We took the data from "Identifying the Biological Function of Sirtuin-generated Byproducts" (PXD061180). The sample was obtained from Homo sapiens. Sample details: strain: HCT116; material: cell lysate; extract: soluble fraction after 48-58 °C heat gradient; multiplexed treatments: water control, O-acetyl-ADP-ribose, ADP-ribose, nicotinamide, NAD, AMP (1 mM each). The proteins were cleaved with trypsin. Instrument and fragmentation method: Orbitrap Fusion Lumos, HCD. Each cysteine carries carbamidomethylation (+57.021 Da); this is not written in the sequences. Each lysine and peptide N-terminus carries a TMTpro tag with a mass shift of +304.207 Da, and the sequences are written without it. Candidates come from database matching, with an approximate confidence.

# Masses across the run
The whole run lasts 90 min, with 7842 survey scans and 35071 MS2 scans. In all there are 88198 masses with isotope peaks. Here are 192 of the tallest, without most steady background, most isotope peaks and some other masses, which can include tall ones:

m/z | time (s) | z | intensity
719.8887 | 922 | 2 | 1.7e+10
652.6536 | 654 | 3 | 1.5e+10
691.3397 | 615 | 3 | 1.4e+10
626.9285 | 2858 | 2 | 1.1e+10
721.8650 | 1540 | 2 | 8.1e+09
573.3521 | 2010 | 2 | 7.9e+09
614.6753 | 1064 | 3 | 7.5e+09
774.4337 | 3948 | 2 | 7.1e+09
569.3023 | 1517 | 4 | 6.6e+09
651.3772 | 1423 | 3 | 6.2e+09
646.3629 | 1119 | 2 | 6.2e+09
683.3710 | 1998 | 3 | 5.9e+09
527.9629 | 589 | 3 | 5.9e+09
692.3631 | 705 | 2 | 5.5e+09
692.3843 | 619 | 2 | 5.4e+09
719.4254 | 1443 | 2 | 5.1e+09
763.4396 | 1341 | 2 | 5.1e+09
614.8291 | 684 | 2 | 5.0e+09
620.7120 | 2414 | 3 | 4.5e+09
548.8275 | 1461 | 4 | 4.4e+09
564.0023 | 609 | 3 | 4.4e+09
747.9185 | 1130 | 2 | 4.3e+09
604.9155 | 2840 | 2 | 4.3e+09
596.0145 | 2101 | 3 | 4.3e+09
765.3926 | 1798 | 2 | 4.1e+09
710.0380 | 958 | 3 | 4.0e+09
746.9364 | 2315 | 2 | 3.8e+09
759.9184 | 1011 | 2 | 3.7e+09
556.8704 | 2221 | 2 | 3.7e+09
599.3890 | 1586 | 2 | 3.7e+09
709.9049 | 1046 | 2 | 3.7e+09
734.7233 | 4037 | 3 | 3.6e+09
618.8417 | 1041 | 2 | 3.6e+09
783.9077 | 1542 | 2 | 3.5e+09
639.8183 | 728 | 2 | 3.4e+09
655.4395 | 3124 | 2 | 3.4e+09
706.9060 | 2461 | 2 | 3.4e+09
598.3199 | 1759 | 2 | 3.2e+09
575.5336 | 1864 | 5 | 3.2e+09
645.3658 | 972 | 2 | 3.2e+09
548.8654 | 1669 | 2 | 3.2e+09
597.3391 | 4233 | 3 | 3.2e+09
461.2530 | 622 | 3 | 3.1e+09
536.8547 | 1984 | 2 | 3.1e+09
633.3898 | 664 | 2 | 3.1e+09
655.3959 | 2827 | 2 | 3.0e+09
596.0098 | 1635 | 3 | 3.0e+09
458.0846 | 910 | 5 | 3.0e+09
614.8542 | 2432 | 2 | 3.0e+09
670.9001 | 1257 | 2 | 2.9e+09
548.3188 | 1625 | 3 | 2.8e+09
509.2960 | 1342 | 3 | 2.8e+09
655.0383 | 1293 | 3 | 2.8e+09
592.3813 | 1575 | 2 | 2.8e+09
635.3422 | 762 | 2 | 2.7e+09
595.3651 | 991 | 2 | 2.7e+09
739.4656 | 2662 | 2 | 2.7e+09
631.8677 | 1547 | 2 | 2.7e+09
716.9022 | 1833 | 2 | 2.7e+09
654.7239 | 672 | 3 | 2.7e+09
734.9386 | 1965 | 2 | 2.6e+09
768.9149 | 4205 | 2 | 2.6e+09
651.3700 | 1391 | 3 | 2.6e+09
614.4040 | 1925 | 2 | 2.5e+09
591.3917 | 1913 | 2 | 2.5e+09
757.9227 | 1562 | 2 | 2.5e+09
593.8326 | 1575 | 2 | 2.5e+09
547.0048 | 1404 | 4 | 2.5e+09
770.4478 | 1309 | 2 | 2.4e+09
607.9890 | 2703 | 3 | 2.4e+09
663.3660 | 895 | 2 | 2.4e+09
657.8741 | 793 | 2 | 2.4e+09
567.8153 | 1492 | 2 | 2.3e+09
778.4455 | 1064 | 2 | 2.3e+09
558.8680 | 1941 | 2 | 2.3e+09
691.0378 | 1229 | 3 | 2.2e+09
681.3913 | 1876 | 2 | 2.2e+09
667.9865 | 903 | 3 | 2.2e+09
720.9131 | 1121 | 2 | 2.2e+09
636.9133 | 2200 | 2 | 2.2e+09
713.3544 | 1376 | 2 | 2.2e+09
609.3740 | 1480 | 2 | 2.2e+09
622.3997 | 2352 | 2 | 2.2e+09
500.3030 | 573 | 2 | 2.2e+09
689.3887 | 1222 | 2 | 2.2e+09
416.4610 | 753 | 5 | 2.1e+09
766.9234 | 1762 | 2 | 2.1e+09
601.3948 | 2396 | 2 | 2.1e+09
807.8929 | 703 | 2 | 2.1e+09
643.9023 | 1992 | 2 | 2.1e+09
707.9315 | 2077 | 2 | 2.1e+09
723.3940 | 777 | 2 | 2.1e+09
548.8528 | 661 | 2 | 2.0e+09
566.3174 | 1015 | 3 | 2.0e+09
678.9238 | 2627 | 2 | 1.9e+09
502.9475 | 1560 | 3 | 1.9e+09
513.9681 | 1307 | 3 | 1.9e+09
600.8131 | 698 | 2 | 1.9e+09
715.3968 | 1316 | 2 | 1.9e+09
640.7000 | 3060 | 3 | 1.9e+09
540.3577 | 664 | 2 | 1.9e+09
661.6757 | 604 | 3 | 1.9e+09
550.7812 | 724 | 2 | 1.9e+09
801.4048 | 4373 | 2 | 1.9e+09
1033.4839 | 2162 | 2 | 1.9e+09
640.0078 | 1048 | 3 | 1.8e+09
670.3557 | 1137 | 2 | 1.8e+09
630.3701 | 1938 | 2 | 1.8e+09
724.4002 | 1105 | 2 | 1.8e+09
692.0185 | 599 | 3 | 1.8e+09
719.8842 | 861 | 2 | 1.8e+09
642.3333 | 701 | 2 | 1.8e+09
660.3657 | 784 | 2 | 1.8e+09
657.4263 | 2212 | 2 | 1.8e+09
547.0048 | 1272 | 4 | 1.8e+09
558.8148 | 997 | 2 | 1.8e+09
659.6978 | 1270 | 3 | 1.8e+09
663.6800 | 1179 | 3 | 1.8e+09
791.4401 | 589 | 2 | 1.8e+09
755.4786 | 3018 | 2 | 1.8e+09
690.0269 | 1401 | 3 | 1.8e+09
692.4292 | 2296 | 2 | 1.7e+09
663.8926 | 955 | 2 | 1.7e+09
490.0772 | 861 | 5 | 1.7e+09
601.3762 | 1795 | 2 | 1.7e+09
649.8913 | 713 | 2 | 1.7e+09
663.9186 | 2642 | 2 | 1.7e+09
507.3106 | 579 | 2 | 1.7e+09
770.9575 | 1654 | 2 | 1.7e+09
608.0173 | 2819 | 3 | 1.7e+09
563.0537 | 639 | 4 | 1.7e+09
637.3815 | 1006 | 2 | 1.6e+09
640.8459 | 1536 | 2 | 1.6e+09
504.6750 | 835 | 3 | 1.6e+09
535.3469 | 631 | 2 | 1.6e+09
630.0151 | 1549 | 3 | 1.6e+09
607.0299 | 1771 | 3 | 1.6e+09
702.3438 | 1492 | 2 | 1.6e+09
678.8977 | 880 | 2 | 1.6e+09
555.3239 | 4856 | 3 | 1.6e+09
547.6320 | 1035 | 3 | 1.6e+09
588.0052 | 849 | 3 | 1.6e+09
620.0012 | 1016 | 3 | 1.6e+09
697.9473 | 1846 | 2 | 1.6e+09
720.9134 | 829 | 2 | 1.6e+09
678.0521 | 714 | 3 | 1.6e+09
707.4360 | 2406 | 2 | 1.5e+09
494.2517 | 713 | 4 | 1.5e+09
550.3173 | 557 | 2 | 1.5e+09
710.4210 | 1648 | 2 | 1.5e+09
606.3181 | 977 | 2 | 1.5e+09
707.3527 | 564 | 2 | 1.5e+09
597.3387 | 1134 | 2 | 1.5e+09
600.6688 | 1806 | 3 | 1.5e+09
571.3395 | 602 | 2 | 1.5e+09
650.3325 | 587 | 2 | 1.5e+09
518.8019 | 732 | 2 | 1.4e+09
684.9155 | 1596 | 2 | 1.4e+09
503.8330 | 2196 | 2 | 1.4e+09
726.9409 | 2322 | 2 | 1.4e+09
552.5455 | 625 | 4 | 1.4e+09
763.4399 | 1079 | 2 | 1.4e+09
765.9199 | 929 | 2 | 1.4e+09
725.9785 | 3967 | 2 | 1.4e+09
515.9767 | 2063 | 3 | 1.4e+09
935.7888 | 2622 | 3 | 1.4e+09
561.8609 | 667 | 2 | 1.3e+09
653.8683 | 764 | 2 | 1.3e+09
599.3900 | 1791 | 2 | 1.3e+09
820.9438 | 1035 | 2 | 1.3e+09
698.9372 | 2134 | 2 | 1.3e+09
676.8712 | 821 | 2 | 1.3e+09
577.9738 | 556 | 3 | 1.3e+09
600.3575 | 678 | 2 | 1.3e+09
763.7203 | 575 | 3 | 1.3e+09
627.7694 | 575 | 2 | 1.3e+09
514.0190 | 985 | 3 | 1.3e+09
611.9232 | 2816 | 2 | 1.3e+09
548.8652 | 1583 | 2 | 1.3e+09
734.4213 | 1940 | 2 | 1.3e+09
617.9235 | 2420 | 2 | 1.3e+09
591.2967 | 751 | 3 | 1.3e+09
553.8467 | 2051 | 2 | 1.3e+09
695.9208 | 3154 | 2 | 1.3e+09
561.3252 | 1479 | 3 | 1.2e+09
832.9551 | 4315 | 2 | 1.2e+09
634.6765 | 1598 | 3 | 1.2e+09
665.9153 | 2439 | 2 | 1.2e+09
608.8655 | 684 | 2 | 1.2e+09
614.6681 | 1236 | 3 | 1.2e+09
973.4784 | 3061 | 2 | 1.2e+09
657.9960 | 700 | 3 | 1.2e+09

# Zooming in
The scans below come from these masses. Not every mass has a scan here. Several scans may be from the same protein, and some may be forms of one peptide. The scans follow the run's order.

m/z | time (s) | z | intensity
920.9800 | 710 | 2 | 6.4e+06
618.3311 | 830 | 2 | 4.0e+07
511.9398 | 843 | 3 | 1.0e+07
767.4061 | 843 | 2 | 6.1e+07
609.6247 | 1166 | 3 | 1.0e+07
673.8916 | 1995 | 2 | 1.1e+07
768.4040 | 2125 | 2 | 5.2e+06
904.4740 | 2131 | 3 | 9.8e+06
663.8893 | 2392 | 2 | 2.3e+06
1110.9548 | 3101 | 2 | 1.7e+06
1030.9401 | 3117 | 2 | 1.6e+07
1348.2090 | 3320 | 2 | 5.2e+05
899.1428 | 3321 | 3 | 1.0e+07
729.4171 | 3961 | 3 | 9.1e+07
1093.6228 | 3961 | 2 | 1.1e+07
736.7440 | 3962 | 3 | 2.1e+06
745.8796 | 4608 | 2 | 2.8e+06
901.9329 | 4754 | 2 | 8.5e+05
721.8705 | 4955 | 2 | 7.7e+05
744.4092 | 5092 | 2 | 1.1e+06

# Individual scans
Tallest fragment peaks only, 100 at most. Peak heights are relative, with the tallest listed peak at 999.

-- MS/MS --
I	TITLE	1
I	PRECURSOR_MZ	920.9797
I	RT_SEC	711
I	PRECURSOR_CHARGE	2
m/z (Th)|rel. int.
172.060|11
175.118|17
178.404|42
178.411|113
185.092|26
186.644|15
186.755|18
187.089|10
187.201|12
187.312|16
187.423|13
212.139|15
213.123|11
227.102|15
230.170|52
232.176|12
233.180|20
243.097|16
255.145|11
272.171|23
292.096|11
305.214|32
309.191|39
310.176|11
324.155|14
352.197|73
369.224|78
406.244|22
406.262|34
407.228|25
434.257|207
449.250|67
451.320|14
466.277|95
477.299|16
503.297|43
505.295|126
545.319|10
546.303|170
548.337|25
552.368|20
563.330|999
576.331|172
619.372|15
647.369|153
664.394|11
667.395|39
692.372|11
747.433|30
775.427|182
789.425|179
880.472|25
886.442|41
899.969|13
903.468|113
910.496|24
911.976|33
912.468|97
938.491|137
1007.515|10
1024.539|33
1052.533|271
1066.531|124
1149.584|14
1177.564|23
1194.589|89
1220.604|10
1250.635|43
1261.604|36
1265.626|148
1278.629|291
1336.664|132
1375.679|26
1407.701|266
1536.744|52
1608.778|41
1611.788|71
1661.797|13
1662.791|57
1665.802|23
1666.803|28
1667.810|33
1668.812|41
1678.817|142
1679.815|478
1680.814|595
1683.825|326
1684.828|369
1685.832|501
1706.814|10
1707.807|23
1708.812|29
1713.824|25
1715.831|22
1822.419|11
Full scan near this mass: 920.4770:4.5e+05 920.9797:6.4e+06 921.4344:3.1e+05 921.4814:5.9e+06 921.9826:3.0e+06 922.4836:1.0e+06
Best match: EAAAQYNPEPPPPR
P(correct): 99%
Other possibilities: none
From: Calpain small subunit 1 (CAPNS1, P04632)
Matched peaks: 175.118 [y_1] | 272.171 [y_2] | 369.224 [y_3] | 466.277 [y_4] | 563.330 [y_5] | 692.372 [y_6] | 789.425 [y_7] | 903.468 [y_8] | 1066.531 [y_9] | 1194.589 [y_10] | 1265.626 [y_11] | 1336.664 [y_12] | 1407.701 [y_13] | 434.257 [b_1] | 505.295 [b_2] | 576.331 [b_3] | 647.369 [b_4] | 775.427 [b_5] | 938.491 [b_6] | 1052.533 [b_7] | 1149.584 [b_8] | 1278.629 [b_9] | 1375.679 [b_10] | 255.145 [y_2-17] | 352.197 [y_3-17] | 449.250 [y_4-17] | 546.303 [y_5-17] | 886.442 [y_8-17] | 1177.564 [y_10-17] | 1261.604 [b_9-17] | 406.262 [a_1] | 477.299 [a_2] | 548.337 [a_3] | 619.372 [a_4] | 747.433 [a_5] | 910.496 [a_6] | 1024.539 [a_7] | 1250.635 [a_9] | 911.976 [precursor-18^2] | 912.468 [precursor-17^2] | 227.102 [PE internal] | 324.155 [PEP internal] | 305.214 [whole tag]

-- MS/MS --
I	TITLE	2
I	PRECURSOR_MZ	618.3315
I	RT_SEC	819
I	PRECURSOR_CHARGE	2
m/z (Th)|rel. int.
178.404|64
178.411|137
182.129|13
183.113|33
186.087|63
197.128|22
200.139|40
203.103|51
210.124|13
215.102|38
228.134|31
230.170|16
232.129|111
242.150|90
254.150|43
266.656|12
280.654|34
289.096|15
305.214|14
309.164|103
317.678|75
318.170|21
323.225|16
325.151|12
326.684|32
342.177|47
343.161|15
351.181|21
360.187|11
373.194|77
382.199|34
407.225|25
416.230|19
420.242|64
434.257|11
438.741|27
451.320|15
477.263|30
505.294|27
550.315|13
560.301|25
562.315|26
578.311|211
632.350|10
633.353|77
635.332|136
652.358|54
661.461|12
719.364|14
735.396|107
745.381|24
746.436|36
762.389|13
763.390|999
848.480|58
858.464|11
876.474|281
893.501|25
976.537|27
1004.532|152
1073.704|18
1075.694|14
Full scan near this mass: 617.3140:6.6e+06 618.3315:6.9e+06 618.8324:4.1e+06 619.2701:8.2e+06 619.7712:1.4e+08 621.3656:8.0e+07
Best match: DGTGQIQVN
P(correct): 99%
Other possibilities: none
From: Calpain small subunit 1 (CAPNS1, P04632)
Matched peaks: 232.129 [y_2] | 360.187 [y_3] | 420.242 [b_1] | 477.263 [b_2] | 578.311 [b_3] | 635.332 [b_4] | 763.390 [b_5] | 876.474 [b_6] | 1004.532 [b_7] | 215.102 [y_2-17] | 342.177 [y_3-18] | 343.161 [y_3-17] | 560.301 [b_3-18] | 745.381 [b_5-18] | 858.464 [b_6-18] | 550.315 [a_3] | 735.396 [a_5] | 848.480 [a_6] | 976.537 [a_7] | 186.087 [GQ internal] | 200.139 [QV-28 internal] | 228.134 [QV internal] | 242.150 [QI internal] | 305.214 [whole tag]

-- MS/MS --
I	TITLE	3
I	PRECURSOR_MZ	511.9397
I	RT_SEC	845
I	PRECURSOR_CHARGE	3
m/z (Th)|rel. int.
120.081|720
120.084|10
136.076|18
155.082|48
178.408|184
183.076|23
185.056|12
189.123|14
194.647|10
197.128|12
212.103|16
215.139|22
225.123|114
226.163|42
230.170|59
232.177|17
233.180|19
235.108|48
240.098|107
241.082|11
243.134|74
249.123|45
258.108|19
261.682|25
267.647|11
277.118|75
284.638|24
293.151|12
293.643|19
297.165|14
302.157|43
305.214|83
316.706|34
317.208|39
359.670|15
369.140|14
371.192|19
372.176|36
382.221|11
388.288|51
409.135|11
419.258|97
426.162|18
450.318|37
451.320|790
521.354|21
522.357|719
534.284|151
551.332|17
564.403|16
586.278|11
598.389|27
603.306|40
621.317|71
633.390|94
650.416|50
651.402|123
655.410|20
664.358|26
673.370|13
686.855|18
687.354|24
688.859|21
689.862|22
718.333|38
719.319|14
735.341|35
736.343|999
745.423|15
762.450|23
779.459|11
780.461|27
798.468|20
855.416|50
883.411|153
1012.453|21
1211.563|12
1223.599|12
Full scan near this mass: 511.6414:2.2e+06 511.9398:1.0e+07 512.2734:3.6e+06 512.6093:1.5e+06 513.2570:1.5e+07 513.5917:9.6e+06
Best match: NDSDFEAK
P(correct): 99%
Other possibilities: none
From: Ubiquitin-associated protein 2 (UBAP2, Q5T6F2)
Matched peaks: 451.320 [y_1] | 226.163 [y_1^2] | 522.357 [y_2] | 261.682 [y_2^2] | 651.402 [y_3] | 798.468 [y_4] | 419.258 [b_1] | 534.284 [b_2] | 621.317 [b_3] | 736.343 [b_4] | 883.411 [b_5] | 1012.453 [b_6] | 633.390 [y_3-18] | 780.461 [y_4-18] | 603.306 [b_3-18] | 718.333 [b_4-18] | 719.319 [b_4-17] | 855.416 [a_5] | 249.123 [FE-28 internal] | 277.118 [FE internal] | 120.081 [immonium F] | 305.214 [whole tag]

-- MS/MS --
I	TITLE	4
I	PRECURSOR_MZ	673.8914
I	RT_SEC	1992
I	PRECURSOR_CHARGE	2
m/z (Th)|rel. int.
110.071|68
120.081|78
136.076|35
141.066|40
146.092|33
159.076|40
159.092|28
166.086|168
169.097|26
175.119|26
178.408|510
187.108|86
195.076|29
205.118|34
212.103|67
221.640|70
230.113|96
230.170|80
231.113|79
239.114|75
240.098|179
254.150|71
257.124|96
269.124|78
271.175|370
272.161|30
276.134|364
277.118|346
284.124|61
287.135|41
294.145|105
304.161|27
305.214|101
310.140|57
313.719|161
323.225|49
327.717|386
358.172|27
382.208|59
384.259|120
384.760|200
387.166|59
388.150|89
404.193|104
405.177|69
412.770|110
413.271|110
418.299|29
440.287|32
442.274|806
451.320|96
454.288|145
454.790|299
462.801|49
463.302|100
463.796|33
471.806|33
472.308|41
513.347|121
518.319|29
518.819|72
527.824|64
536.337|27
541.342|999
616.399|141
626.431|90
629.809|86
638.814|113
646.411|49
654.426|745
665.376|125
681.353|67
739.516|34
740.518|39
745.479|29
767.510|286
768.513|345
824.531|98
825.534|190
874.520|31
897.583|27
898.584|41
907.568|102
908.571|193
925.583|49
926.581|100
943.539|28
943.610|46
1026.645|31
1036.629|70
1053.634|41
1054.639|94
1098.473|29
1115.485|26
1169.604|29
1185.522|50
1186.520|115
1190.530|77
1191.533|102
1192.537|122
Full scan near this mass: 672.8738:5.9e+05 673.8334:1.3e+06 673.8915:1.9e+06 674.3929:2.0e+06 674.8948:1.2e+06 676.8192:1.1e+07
Best match: HVILGTQQF
P(correct): 99%
Other possibilities: none
From: Eukaryotic translation initiation factor 3 subunit D (EIF3D, O15371)
Matched peaks: 166.086 [y_1] | 294.145 [y_2] | 442.274 [b_1] | 541.342 [b_2] | 654.426 [b_3] | 767.510 [b_4] | 384.259 [b_4^2] | 824.531 [b_5] | 412.770 [b_5^2] | 925.583 [b_6] | 1053.634 [b_7] | 276.134 [y_2-18] | 277.118 [y_2-17] | 404.193 [y_3-18] | 405.177 [y_3-17] | 907.568 [b_6-18] | 454.288 [b_6-18^2] | 518.319 [b_7-18^2] | 513.347 [a_2] | 626.431 [a_3] | 739.516 [a_4] | 897.583 [a_6] | 665.376 [precursor-17^2] | 141.066 [GT-18 internal] | 159.076 [GT internal] | 212.103 [TQ-18 internal] | 230.113 [TQ internal] | 254.150 [LGT-18 internal] | 257.124 [QQ internal] | 269.124 [GTQ-18 internal] | 272.161 [LGT internal] | 287.135 [GTQ internal] | 358.172 [TQQ internal] | 110.071 [immonium H] | 120.081 [immonium F] | 305.214 [whole tag] | 413.271 [b_5^2 isotope]

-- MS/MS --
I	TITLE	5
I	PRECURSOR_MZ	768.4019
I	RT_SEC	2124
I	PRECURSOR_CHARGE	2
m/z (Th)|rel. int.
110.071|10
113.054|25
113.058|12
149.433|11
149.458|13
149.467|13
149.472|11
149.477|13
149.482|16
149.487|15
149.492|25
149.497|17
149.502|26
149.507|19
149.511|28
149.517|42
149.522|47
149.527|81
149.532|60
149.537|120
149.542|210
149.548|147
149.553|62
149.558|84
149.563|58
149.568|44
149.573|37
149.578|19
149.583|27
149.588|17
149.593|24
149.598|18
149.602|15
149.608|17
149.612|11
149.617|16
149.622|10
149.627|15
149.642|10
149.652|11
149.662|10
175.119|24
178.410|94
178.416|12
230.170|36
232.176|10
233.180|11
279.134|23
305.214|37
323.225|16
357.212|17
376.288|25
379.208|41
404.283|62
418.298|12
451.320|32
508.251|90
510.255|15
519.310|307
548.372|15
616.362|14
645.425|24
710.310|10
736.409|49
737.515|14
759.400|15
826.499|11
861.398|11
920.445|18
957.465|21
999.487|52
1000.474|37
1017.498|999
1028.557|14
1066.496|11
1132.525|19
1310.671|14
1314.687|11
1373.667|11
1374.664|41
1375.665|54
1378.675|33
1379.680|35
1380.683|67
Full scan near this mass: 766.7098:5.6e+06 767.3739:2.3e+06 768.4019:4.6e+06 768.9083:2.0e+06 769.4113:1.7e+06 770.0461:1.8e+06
Best match: VDPPISDEFGR
P(correct): 99%
Other possibilities: none
From: La-related protein 1B (LARP1B, Q659C4)
Matched peaks: 175.119 [y_1] | 379.208 [y_3] | 508.251 [y_4] | 710.310 [y_6] | 920.445 [y_8] | 1017.498 [y_9] | 1132.525 [y_10] | 404.283 [b_1] | 519.310 [b_2] | 616.362 [b_3] | 826.499 [b_5] | 1028.557 [b_7] | 999.487 [y_9-18] | 1000.474 [y_9-17] | 376.288 [a_1] | 759.400 [precursor-18^2] | 510.255 [PPISD internal] | 305.214 [whole tag]

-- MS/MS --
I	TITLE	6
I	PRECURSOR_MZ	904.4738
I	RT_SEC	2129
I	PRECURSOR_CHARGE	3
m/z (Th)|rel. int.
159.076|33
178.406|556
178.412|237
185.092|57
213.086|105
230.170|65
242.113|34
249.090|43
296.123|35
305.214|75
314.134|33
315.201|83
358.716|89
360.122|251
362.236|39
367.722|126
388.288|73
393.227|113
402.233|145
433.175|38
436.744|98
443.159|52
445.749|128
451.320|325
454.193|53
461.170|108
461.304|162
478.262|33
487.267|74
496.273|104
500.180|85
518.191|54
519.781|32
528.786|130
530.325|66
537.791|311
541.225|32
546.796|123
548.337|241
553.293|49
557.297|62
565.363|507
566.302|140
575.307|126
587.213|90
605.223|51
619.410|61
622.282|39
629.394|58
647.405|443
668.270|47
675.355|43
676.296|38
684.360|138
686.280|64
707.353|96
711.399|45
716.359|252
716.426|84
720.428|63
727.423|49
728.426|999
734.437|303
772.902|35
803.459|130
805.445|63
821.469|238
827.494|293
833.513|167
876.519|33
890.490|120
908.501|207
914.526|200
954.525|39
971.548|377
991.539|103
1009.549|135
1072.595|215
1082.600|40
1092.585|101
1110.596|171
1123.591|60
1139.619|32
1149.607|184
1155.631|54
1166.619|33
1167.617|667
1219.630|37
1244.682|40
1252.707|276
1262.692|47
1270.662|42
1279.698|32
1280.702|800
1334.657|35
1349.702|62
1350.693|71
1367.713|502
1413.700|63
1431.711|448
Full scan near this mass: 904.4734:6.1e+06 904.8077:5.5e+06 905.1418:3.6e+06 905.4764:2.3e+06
Best match: GVSVSSSTTGLPDM(ox)TGSVYNK
P(correct): 99%
Other possibilities: none
From: Ubiquitin-associated protein 2 (UBAP2, Q5T6F2)
Matched peaks: 451.320 [y_1] | 565.363 [y_2] | 728.426 [y_3] | 827.494 [y_4] | 914.526 [y_5] | 971.548 [y_6] | 1072.595 [y_7] | 1219.630 [y_8] | 1334.657 [y_9] | 1431.711 [y_10] | 716.359 [y_10^2] | 772.902 [y_11^2] | 362.236 [b_1] | 461.304 [b_2] | 548.337 [b_3] | 647.405 [b_4] | 734.437 [b_5] | 821.469 [b_6] | 908.501 [b_7] | 1009.549 [b_8] | 1110.596 [b_9] | 1167.617 [b_10] | 1280.702 [b_11] | 711.399 [y_3-17] | 954.525 [y_6-17] | 1155.631 [y_8-64] | 1270.662 [y_9-64] | 1367.713 [y_10-64] | 1413.700 [y_10-18] | 684.360 [y_10-64^2] | 707.353 [y_10-18^2] | 530.325 [b_3-18] | 629.394 [b_4-18] | 716.426 [b_5-18] | 803.459 [b_6-18] | 890.490 [b_7-18] | 991.539 [b_8-18] | 1092.585 [b_9-18] | 1149.607 [b_10-18] | 1262.692 [b_11-18] | 619.410 [a_4] | 1082.600 [a_9] | 1139.619 [a_10] | 1252.707 [a_11] | 159.076 [TG internal] | 185.092 [PD-28 internal] | 213.086 [PD internal] | 249.090 [M(ox)T internal] | 360.122 [PDM(ox) internal] | 461.170 [PDM(ox)T internal] | 518.191 [PDM(ox)TG internal] | 605.223 [PDM(ox)TGS internal] | 305.214 [whole tag]

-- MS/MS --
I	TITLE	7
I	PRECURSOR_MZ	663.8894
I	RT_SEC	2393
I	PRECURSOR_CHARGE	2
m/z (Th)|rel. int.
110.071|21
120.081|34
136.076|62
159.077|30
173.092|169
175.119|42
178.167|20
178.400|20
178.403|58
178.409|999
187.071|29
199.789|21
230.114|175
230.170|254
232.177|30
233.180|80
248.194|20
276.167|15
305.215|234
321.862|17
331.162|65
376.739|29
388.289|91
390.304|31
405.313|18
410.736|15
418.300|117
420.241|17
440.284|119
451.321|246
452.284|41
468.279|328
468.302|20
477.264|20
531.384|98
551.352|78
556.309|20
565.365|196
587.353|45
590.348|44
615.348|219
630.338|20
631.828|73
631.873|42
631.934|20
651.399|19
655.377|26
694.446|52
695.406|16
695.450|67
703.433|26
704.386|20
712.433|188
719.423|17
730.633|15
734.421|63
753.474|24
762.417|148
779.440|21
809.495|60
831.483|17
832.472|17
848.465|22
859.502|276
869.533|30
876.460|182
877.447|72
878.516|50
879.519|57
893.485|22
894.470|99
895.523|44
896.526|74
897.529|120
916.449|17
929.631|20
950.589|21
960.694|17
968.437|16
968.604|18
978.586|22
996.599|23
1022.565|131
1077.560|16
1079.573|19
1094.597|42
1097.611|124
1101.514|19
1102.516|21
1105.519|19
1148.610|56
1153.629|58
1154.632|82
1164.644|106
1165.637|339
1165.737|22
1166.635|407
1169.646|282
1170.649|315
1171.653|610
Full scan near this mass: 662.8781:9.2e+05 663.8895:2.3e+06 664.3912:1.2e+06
Best match: unidentified

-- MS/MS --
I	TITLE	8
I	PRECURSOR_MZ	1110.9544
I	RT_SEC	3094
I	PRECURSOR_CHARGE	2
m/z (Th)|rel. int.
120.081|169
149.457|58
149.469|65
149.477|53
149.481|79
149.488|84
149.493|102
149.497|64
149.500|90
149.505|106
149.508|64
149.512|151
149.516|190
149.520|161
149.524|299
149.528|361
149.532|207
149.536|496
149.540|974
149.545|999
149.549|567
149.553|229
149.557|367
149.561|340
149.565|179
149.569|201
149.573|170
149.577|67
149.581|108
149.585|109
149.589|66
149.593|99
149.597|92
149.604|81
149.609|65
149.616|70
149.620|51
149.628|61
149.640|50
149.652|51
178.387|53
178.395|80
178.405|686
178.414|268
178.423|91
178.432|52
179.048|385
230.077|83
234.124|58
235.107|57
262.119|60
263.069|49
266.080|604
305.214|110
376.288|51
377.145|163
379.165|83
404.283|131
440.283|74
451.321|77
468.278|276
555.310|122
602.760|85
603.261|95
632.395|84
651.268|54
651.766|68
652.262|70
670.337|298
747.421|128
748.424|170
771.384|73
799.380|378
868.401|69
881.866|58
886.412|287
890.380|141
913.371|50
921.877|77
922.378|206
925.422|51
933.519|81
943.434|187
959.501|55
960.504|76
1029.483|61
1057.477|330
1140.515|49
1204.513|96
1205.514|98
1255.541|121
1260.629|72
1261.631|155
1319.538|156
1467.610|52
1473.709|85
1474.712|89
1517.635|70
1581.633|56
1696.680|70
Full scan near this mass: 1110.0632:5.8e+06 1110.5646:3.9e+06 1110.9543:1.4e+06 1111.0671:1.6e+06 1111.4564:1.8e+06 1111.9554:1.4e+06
Best match: YSDESGNM(ox)DFDNFISC
P(correct): 99%
Other possibilities: none
From: Calpain small subunit 1 (CAPNS1, P04632)
Matched peaks: 179.048 [y_1] | 266.080 [y_2] | 379.165 [y_3] | 468.278 [b_1] | 555.310 [b_2] | 670.337 [b_3] | 799.380 [b_4] | 886.412 [b_5] | 943.434 [b_6] | 1057.477 [b_7] | 1204.513 [b_8] | 1319.538 [b_9] | 1581.633 [b_11] | 868.401 [b_5-18] | 925.422 [b_6-18] | 1140.515 [b_8-64] | 1255.541 [b_9-64] | 1517.635 [b_11-64] | 440.283 [a_1] | 771.384 [a_4] | 1029.483 [a_7] | 377.145 [FDN internal] | 120.081 [immonium F] | 305.214 [whole tag] | 1205.514 [b_8 isotope]

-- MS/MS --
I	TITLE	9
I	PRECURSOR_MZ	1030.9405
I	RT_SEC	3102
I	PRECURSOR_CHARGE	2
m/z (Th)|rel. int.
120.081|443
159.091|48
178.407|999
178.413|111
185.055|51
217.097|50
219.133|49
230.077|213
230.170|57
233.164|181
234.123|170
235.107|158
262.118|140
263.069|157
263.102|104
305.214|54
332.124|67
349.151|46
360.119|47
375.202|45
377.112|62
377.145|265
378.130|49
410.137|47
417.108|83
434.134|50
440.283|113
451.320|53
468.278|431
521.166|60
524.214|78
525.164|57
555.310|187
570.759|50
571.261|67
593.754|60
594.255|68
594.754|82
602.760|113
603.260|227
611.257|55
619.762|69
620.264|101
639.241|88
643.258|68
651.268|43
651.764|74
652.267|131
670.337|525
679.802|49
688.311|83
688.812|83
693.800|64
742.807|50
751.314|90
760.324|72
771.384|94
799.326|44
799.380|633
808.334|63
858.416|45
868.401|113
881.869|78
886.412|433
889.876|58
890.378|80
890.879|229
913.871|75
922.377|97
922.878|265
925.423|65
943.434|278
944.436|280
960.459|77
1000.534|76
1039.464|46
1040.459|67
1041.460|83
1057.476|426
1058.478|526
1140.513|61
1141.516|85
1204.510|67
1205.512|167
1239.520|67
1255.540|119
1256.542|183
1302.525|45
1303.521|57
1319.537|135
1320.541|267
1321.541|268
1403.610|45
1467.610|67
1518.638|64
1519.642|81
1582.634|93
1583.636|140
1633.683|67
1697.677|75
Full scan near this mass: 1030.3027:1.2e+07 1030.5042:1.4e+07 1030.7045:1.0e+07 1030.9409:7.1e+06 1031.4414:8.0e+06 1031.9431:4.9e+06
Relative to scan 8, the neutral mass is about 160.03 Da lighter. Shared peaks include that scan's b_2, b_3, b_4, b_5, b_6, b_7, b_8 and b_9. Shifted by that mass: that scan's y_3 to 219.133 (y_2 here).
Best match: YSDESGNM(ox)DFDNFIS
P(correct): 99%
Other possibilities: none
From: Calpain small subunit 1 (CAPNS1, P04632)
Matched peaks: 219.133 [y_2] | 468.278 [b_1] | 555.310 [b_2] | 670.337 [b_3] | 799.380 [b_4] | 886.412 [b_5] | 943.434 [b_6] | 1057.476 [b_7] | 1204.510 [b_8] | 1319.537 [b_9] | 868.401 [b_5-18] | 925.423 [b_6-18] | 1039.464 [b_7-18] | 1040.459 [b_7-17] | 1140.513 [b_8-64] | 1255.540 [b_9-64] | 440.283 [a_1] | 771.384 [a_4] | 858.416 [a_5] | 375.202 [NFI internal] | 377.112 [NM(ox)D internal] | 377.145 [FDN internal] | 378.130 [DFD internal] | 410.137 [M(ox)DF internal] | 434.134 [GNM(ox)D internal] | 524.214 [FDNF internal] | 525.164 [M(ox)DFD internal] | 120.081 [immonium F] | 305.214 [whole tag] | 944.436 [b_6 isotope] | 1041.460 [b_7-17 isotope] | 1058.478 [b_7 isotope] | 1141.516 [b_8-64 isotope] | 1256.542 [b_9-64 isotope]

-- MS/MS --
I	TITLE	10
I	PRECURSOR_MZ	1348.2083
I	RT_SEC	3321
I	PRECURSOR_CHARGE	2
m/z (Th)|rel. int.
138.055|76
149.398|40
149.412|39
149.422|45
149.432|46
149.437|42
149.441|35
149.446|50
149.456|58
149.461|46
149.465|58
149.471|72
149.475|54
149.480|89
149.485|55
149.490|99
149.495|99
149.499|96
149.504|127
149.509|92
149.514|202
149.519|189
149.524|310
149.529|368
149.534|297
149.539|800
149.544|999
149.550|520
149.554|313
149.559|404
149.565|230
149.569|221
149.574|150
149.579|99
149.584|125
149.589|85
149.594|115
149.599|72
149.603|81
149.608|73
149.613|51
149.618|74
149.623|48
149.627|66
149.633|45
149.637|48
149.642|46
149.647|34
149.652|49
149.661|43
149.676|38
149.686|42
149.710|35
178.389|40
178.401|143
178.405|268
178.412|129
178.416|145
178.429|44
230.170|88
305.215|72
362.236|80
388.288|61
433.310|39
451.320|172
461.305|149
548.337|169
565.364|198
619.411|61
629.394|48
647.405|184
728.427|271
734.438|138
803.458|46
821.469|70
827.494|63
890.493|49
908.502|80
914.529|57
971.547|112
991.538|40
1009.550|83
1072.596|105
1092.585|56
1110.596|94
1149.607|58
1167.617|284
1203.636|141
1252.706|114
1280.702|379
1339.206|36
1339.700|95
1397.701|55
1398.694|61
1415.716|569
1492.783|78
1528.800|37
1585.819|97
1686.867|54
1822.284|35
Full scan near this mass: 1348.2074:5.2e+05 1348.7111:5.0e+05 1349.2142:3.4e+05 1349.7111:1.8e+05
Against scan 6, the neutral mass is about 16.00 Da lighter. Recurring here: that scan's b_11, y_1, y_2, y_3, y_4, y_5, y_6 and y_7. Shifted by that mass: that scan's y_8 to 1203.636, y_10 to 1415.716.
Best match: GVSVSSSTTGLPDMTGSVYNK
P(correct): 99%
Other possibilities: none
From: Ubiquitin-associated protein 2 (UBAP2, Q5T6F2)
Matched peaks: 451.320 [y_1] | 565.364 [y_2] | 728.427 [y_3] | 827.494 [y_4] | 914.529 [y_5] | 971.547 [y_6] | 1072.596 [y_7] | 1203.636 [y_8] | 1415.716 [y_10] | 1528.800 [y_11] | 1585.819 [y_12] | 1686.867 [y_13] | 362.236 [b_1] | 461.305 [b_2] | 548.337 [b_3] | 647.405 [b_4] | 734.438 [b_5] | 821.469 [b_6] | 908.502 [b_7] | 1009.550 [b_8] | 1110.596 [b_9] | 1167.617 [b_10] | 1280.702 [b_11] | 1492.783 [b_13] | 1397.701 [y_10-18] | 1398.694 [y_10-17] | 629.394 [b_4-18] | 803.458 [b_6-18] | 890.493 [b_7-18] | 991.538 [b_8-18] | 1092.585 [b_9-18] | 1149.607 [b_10-18] | 433.310 [a_2] | 619.411 [a_4] | 1252.706 [a_11] | 1339.206 [precursor-18^2] | 1339.700 [precursor-17^2] | 305.215 [whole tag]

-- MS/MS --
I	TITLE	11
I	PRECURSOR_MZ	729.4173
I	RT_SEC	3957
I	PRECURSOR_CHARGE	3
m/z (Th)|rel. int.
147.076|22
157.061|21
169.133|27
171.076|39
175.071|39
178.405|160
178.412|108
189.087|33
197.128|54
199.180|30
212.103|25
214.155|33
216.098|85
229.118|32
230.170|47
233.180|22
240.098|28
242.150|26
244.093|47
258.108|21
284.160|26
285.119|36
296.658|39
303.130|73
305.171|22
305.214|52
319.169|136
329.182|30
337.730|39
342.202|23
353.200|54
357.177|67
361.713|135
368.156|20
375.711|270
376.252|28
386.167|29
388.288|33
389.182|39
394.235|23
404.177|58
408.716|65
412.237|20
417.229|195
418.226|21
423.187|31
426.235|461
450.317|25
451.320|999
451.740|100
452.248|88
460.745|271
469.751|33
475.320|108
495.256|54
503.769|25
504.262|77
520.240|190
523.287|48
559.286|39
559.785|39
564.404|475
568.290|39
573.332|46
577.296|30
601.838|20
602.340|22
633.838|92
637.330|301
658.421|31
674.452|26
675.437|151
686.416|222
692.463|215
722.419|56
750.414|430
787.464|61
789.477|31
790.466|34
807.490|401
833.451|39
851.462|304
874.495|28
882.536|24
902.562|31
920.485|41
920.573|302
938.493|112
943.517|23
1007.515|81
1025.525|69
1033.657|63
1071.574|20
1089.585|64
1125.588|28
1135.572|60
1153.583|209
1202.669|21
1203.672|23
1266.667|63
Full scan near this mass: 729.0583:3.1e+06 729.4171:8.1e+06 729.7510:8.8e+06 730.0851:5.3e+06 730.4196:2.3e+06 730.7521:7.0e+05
Best match: M(ox)ANITSSQILDQLK
P(correct): 99%
Other possibilities: none
From: Ubiquitin-associated protein 2 (UBAP2, Q5T6F2)
Matched peaks: 451.320 [y_1] | 564.404 [y_2] | 692.463 [y_3] | 807.490 [y_4] | 920.573 [y_5] | 1033.657 [y_6] | 452.248 [b_1] | 523.287 [b_2] | 637.330 [b_3] | 750.414 [b_4] | 851.462 [b_5] | 938.493 [b_6] | 1025.525 [b_7] | 1153.583 [b_8] | 1266.667 [b_9] | 674.452 [y_3-18] | 675.437 [y_3-17] | 789.477 [y_4-18] | 790.466 [y_4-17] | 902.562 [y_5-18] | 573.332 [b_3-64] | 686.416 [b_4-64] | 787.464 [b_5-64] | 833.451 [b_5-18] | 874.495 [b_6-64] | 920.485 [b_6-18] | 1007.515 [b_7-18] | 1089.585 [b_8-64] | 1135.572 [b_8-18] | 1202.669 [b_9-64] | 722.419 [a_4] | 1125.588 [a_8] | 147.076 [SS-28 internal] | 157.061 [SS-18 internal] | 171.076 [TS-18 internal] | 175.071 [SS internal] | 189.087 [TS internal] | 214.155 [QI-28 internal] | 216.098 [SQ internal] | 229.118 [LD internal] | 242.150 [QI internal] | 244.093 [DQ internal] | 285.119 [SSQ-18 internal] | 303.130 [SSQ internal] | 329.182 [NIT internal] | 342.202 [ILD internal] | 357.177 [LDQ internal] | 404.177 [TSSQ internal] | 305.214 [whole tag] | 1203.672 [b_9-64 isotope]

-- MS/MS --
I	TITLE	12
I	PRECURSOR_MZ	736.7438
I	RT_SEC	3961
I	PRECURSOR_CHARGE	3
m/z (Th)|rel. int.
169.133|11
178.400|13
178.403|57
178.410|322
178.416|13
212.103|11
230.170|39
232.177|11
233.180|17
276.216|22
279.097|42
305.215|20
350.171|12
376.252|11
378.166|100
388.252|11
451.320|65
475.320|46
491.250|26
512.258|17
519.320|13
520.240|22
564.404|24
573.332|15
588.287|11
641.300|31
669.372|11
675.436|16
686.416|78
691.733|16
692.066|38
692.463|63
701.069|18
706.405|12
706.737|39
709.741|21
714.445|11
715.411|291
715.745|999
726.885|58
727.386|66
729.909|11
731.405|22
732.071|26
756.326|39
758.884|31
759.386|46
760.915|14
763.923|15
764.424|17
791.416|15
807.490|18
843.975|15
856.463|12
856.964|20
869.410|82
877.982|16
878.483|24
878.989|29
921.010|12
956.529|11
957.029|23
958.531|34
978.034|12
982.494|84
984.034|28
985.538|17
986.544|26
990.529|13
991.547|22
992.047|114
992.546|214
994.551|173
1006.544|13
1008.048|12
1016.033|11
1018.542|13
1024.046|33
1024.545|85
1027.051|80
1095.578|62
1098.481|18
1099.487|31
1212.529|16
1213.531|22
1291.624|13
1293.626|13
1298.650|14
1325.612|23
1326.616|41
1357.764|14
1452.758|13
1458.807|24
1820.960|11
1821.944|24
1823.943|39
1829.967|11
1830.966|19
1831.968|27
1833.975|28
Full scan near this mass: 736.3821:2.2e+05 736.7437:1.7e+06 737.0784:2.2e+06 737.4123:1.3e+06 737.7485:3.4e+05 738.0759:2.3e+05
Best match: M(ox)ANITSSQILDQLK and a sodium ion in place of a proton (+21.982 Da), position not fixed by the fragments
P(correct): 40%
Other possibilities: something unlisted, probability 60%
From: Ubiquitin-associated protein 2 (UBAP2, Q5T6F2), if the peptide is right
Matched peaks: 451.320 [y_1] | 564.404 [y_2] | 692.463 [y_3] | 1357.764 [y_9] | 1458.807 [y_10] | 729.909 [y_10^2] | 878.989 [y_13^2] | 675.436 [y_3-17] | 519.320 [y_6-18^2] | 573.332 [b_3-64] | 686.416 [b_4-64] | 1452.758 [b_11-64] | 715.411 [precursor-64^3] | 305.215 [whole tag]

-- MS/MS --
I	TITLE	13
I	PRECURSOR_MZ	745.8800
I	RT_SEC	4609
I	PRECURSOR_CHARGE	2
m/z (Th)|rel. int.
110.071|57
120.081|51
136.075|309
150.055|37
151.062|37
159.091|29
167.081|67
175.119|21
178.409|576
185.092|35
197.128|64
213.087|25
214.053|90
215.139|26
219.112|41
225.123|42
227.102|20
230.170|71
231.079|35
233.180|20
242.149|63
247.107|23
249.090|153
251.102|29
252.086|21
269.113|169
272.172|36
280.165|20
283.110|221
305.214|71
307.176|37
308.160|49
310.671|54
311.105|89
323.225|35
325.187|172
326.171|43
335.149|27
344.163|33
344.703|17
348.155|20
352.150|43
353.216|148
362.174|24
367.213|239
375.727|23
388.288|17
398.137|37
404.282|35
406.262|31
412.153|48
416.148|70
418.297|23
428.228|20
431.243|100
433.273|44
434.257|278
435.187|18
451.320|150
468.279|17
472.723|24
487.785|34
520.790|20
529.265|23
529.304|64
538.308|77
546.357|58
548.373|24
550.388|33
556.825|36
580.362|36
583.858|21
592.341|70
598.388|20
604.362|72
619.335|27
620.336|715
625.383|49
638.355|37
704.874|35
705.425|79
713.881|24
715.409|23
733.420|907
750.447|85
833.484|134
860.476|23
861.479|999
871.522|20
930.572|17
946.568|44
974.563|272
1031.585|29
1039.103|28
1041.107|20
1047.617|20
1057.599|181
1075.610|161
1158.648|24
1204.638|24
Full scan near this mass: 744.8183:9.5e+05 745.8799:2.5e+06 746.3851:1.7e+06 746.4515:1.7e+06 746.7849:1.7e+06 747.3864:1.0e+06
Best match: EWLQLTM(ox)YS
P(correct): 99%
Other possibilities: none
From: Calpain small subunit 1 (CAPNS1, P04632) (or a close relative)
Matched peaks: 269.113 [y_2] | 416.148 [y_3] | 434.257 [b_1] | 620.336 [b_2] | 733.420 [b_3] | 861.479 [b_4] | 974.563 [b_5] | 1075.610 [b_6] | 251.102 [y_2-18] | 352.150 [y_3-64] | 398.137 [y_3-18] | 715.409 [b_3-18] | 1057.599 [b_6-18] | 1158.648 [b_7-64] | 1204.638 [b_7-18] | 406.262 [a_1] | 592.341 [a_2] | 705.425 [a_3] | 833.484 [a_4] | 946.568 [a_5] | 1047.617 [a_6] | 713.881 [precursor-64^2] | 197.128 [LT-18 internal] | 215.139 [LT internal] | 231.079 [TM(ox)-18 internal] | 242.149 [LQ internal] | 249.090 [TM(ox) internal] | 283.110 [M(ox)Y-28 internal] | 311.105 [M(ox)Y internal] | 344.163 [LTM(ox)-18 internal] | 362.174 [LTM(ox) internal] | 412.153 [TM(ox)Y internal] | 428.228 [WLQ internal] | 136.075 [immonium Y] | 159.091 [immonium W] | 305.214 [whole tag]

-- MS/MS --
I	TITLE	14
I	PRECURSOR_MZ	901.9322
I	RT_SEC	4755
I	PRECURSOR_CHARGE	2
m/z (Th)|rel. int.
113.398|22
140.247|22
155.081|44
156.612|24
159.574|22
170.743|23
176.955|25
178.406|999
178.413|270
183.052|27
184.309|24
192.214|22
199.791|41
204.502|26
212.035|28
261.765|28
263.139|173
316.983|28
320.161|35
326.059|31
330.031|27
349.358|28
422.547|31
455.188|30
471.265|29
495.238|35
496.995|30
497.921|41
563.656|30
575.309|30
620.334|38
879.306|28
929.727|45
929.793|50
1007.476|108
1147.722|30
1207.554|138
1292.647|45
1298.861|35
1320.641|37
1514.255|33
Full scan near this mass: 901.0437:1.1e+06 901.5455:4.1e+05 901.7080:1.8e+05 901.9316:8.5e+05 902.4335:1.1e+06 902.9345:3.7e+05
Best match: WENTGDAELYGPF
P(correct): 99%
Other possibilities: none
From: CD2 antigen cytoplasmic tail-binding protein 2 (CD2BP2, O95400)
Matched peaks: 263.139 [y_2] | 320.161 [y_3] | 620.334 [b_2] | 1007.476 [b_6] | 1207.554 [b_8] | 1320.641 [b_9] | 1292.647 [a_9]

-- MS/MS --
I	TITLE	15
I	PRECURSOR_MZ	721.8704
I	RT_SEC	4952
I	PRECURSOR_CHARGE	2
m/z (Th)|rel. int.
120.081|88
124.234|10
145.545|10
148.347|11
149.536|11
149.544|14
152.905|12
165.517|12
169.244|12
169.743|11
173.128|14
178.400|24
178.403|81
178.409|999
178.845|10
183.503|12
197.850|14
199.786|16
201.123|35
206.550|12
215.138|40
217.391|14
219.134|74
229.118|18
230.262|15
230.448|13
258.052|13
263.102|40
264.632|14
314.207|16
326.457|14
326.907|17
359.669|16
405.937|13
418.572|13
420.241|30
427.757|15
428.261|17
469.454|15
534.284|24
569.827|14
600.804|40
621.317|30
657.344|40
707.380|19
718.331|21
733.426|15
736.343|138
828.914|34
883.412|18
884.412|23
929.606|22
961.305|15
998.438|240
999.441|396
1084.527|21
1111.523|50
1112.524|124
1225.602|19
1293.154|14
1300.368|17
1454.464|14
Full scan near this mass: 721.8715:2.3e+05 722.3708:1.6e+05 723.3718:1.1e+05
Best match: DNSDFDLLTV
P(correct): 99%
Other possibilities: none
From: Eukaryotic translation initiation factor 3 subunit D (EIF3D, O15371)
Matched peaks: 219.134 [y_2] | 420.241 [b_1] | 534.284 [b_2] | 621.317 [b_3] | 736.343 [b_4] | 883.412 [b_5] | 998.438 [b_6] | 1111.523 [b_7] | 201.123 [y_2-18] | 314.207 [y_3-18] | 718.331 [b_4-18] | 120.081 [immonium F]

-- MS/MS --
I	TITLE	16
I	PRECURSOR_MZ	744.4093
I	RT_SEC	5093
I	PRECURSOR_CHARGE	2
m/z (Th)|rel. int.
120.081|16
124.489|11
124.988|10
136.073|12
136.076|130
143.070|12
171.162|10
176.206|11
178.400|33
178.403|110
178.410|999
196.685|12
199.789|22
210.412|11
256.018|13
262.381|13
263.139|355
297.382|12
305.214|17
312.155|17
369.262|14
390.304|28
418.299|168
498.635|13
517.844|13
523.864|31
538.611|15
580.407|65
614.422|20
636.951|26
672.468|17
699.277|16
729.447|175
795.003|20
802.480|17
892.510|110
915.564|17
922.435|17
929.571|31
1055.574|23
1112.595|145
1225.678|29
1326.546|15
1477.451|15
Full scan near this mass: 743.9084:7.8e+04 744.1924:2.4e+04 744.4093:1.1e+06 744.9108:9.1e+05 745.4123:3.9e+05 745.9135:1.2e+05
Best match: LPVDYYGIPF
P(correct): 99%
Other possibilities: none
From: Ubiquitin-associated protein 2 (UBAP2, Q5T6F2)
Matched peaks: 263.139 [y_2] | 418.299 [b_1] | 614.422 [b_3] | 729.447 [b_4] | 892.510 [b_5] | 1055.574 [b_6] | 1112.595 [b_7] | 1225.678 [b_8] | 390.304 [a_1] | 312.155 [PVD internal] | 120.081 [immonium F] | 136.076 [immonium Y] | 305.214 [whole tag]

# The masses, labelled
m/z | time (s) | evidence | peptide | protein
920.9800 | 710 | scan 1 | EAAAQYNPEPPPPR | CAPNS1
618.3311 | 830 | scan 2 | DGTGQIQVN | CAPNS1
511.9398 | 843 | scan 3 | NDSDFEAK | UBAP2
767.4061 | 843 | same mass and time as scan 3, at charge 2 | NDSDFEAK | UBAP2
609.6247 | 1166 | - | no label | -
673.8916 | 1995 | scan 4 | HVILGTQQF | EIF3D
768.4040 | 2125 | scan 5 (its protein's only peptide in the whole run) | VDPPISDEFGR | LARP1B (rests on one peptide)
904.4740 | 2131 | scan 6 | GVSVSSSTTGLPDM(ox)TGSVYNK | UBAP2
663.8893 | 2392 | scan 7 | no label | -
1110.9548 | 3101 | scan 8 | YSDESGNM(ox)DFDNFISC | CAPNS1
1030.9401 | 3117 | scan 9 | YSDESGNM(ox)DFDNFIS | CAPNS1
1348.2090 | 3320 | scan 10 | GVSVSSSTTGLPDMTGSVYNK | UBAP2
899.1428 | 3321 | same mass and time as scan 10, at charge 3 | GVSVSSSTTGLPDMTGSVYNK | UBAP2
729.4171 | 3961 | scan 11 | M(ox)ANITSSQILDQLK | UBAP2
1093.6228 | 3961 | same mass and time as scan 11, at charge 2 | M(ox)ANITSSQILDQLK | UBAP2
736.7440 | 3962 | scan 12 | M(ox)ANITSSQILDQLK, carrying a sodium ion in place of a proton (+21.982 Da) at an undetermined site (only a guess) | UBAP2, if the peptide is right
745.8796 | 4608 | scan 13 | EWLQLTM(ox)YS | CAPNS1 (or a close relative)
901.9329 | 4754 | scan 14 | WENTGDAELYGPF | CD2BP2
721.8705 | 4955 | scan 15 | DNSDFDLLTV | EIF3D
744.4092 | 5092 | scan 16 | LPVDYYGIPF | UBAP2

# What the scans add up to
- Scans 1, 2, 8, 9 and 13: 5 peptides of Calpain small subunit 1 (CAPNS1, P04632). These scans cover residues 71-84, 217-232, 249-257 and 260-268 of its 268 residues. 1 of the peptides could also come from a close relative.
- Scans 3, 6, 10, 11 and 16: 4 peptides of Ubiquitin-associated protein 2 (UBAP2, Q5T6F2). These scans cover residues 49-56, 368-381, 835-844 and 1002-1022 of its 1119 residues. Scan 12 may belong here too.
- Scans 4 and 15: 2 peptides of Eukaryotic translation initiation factor 3 subunit D (EIF3D, O15371). These scans cover residues 282-291 and 463-471 of its 548 residues.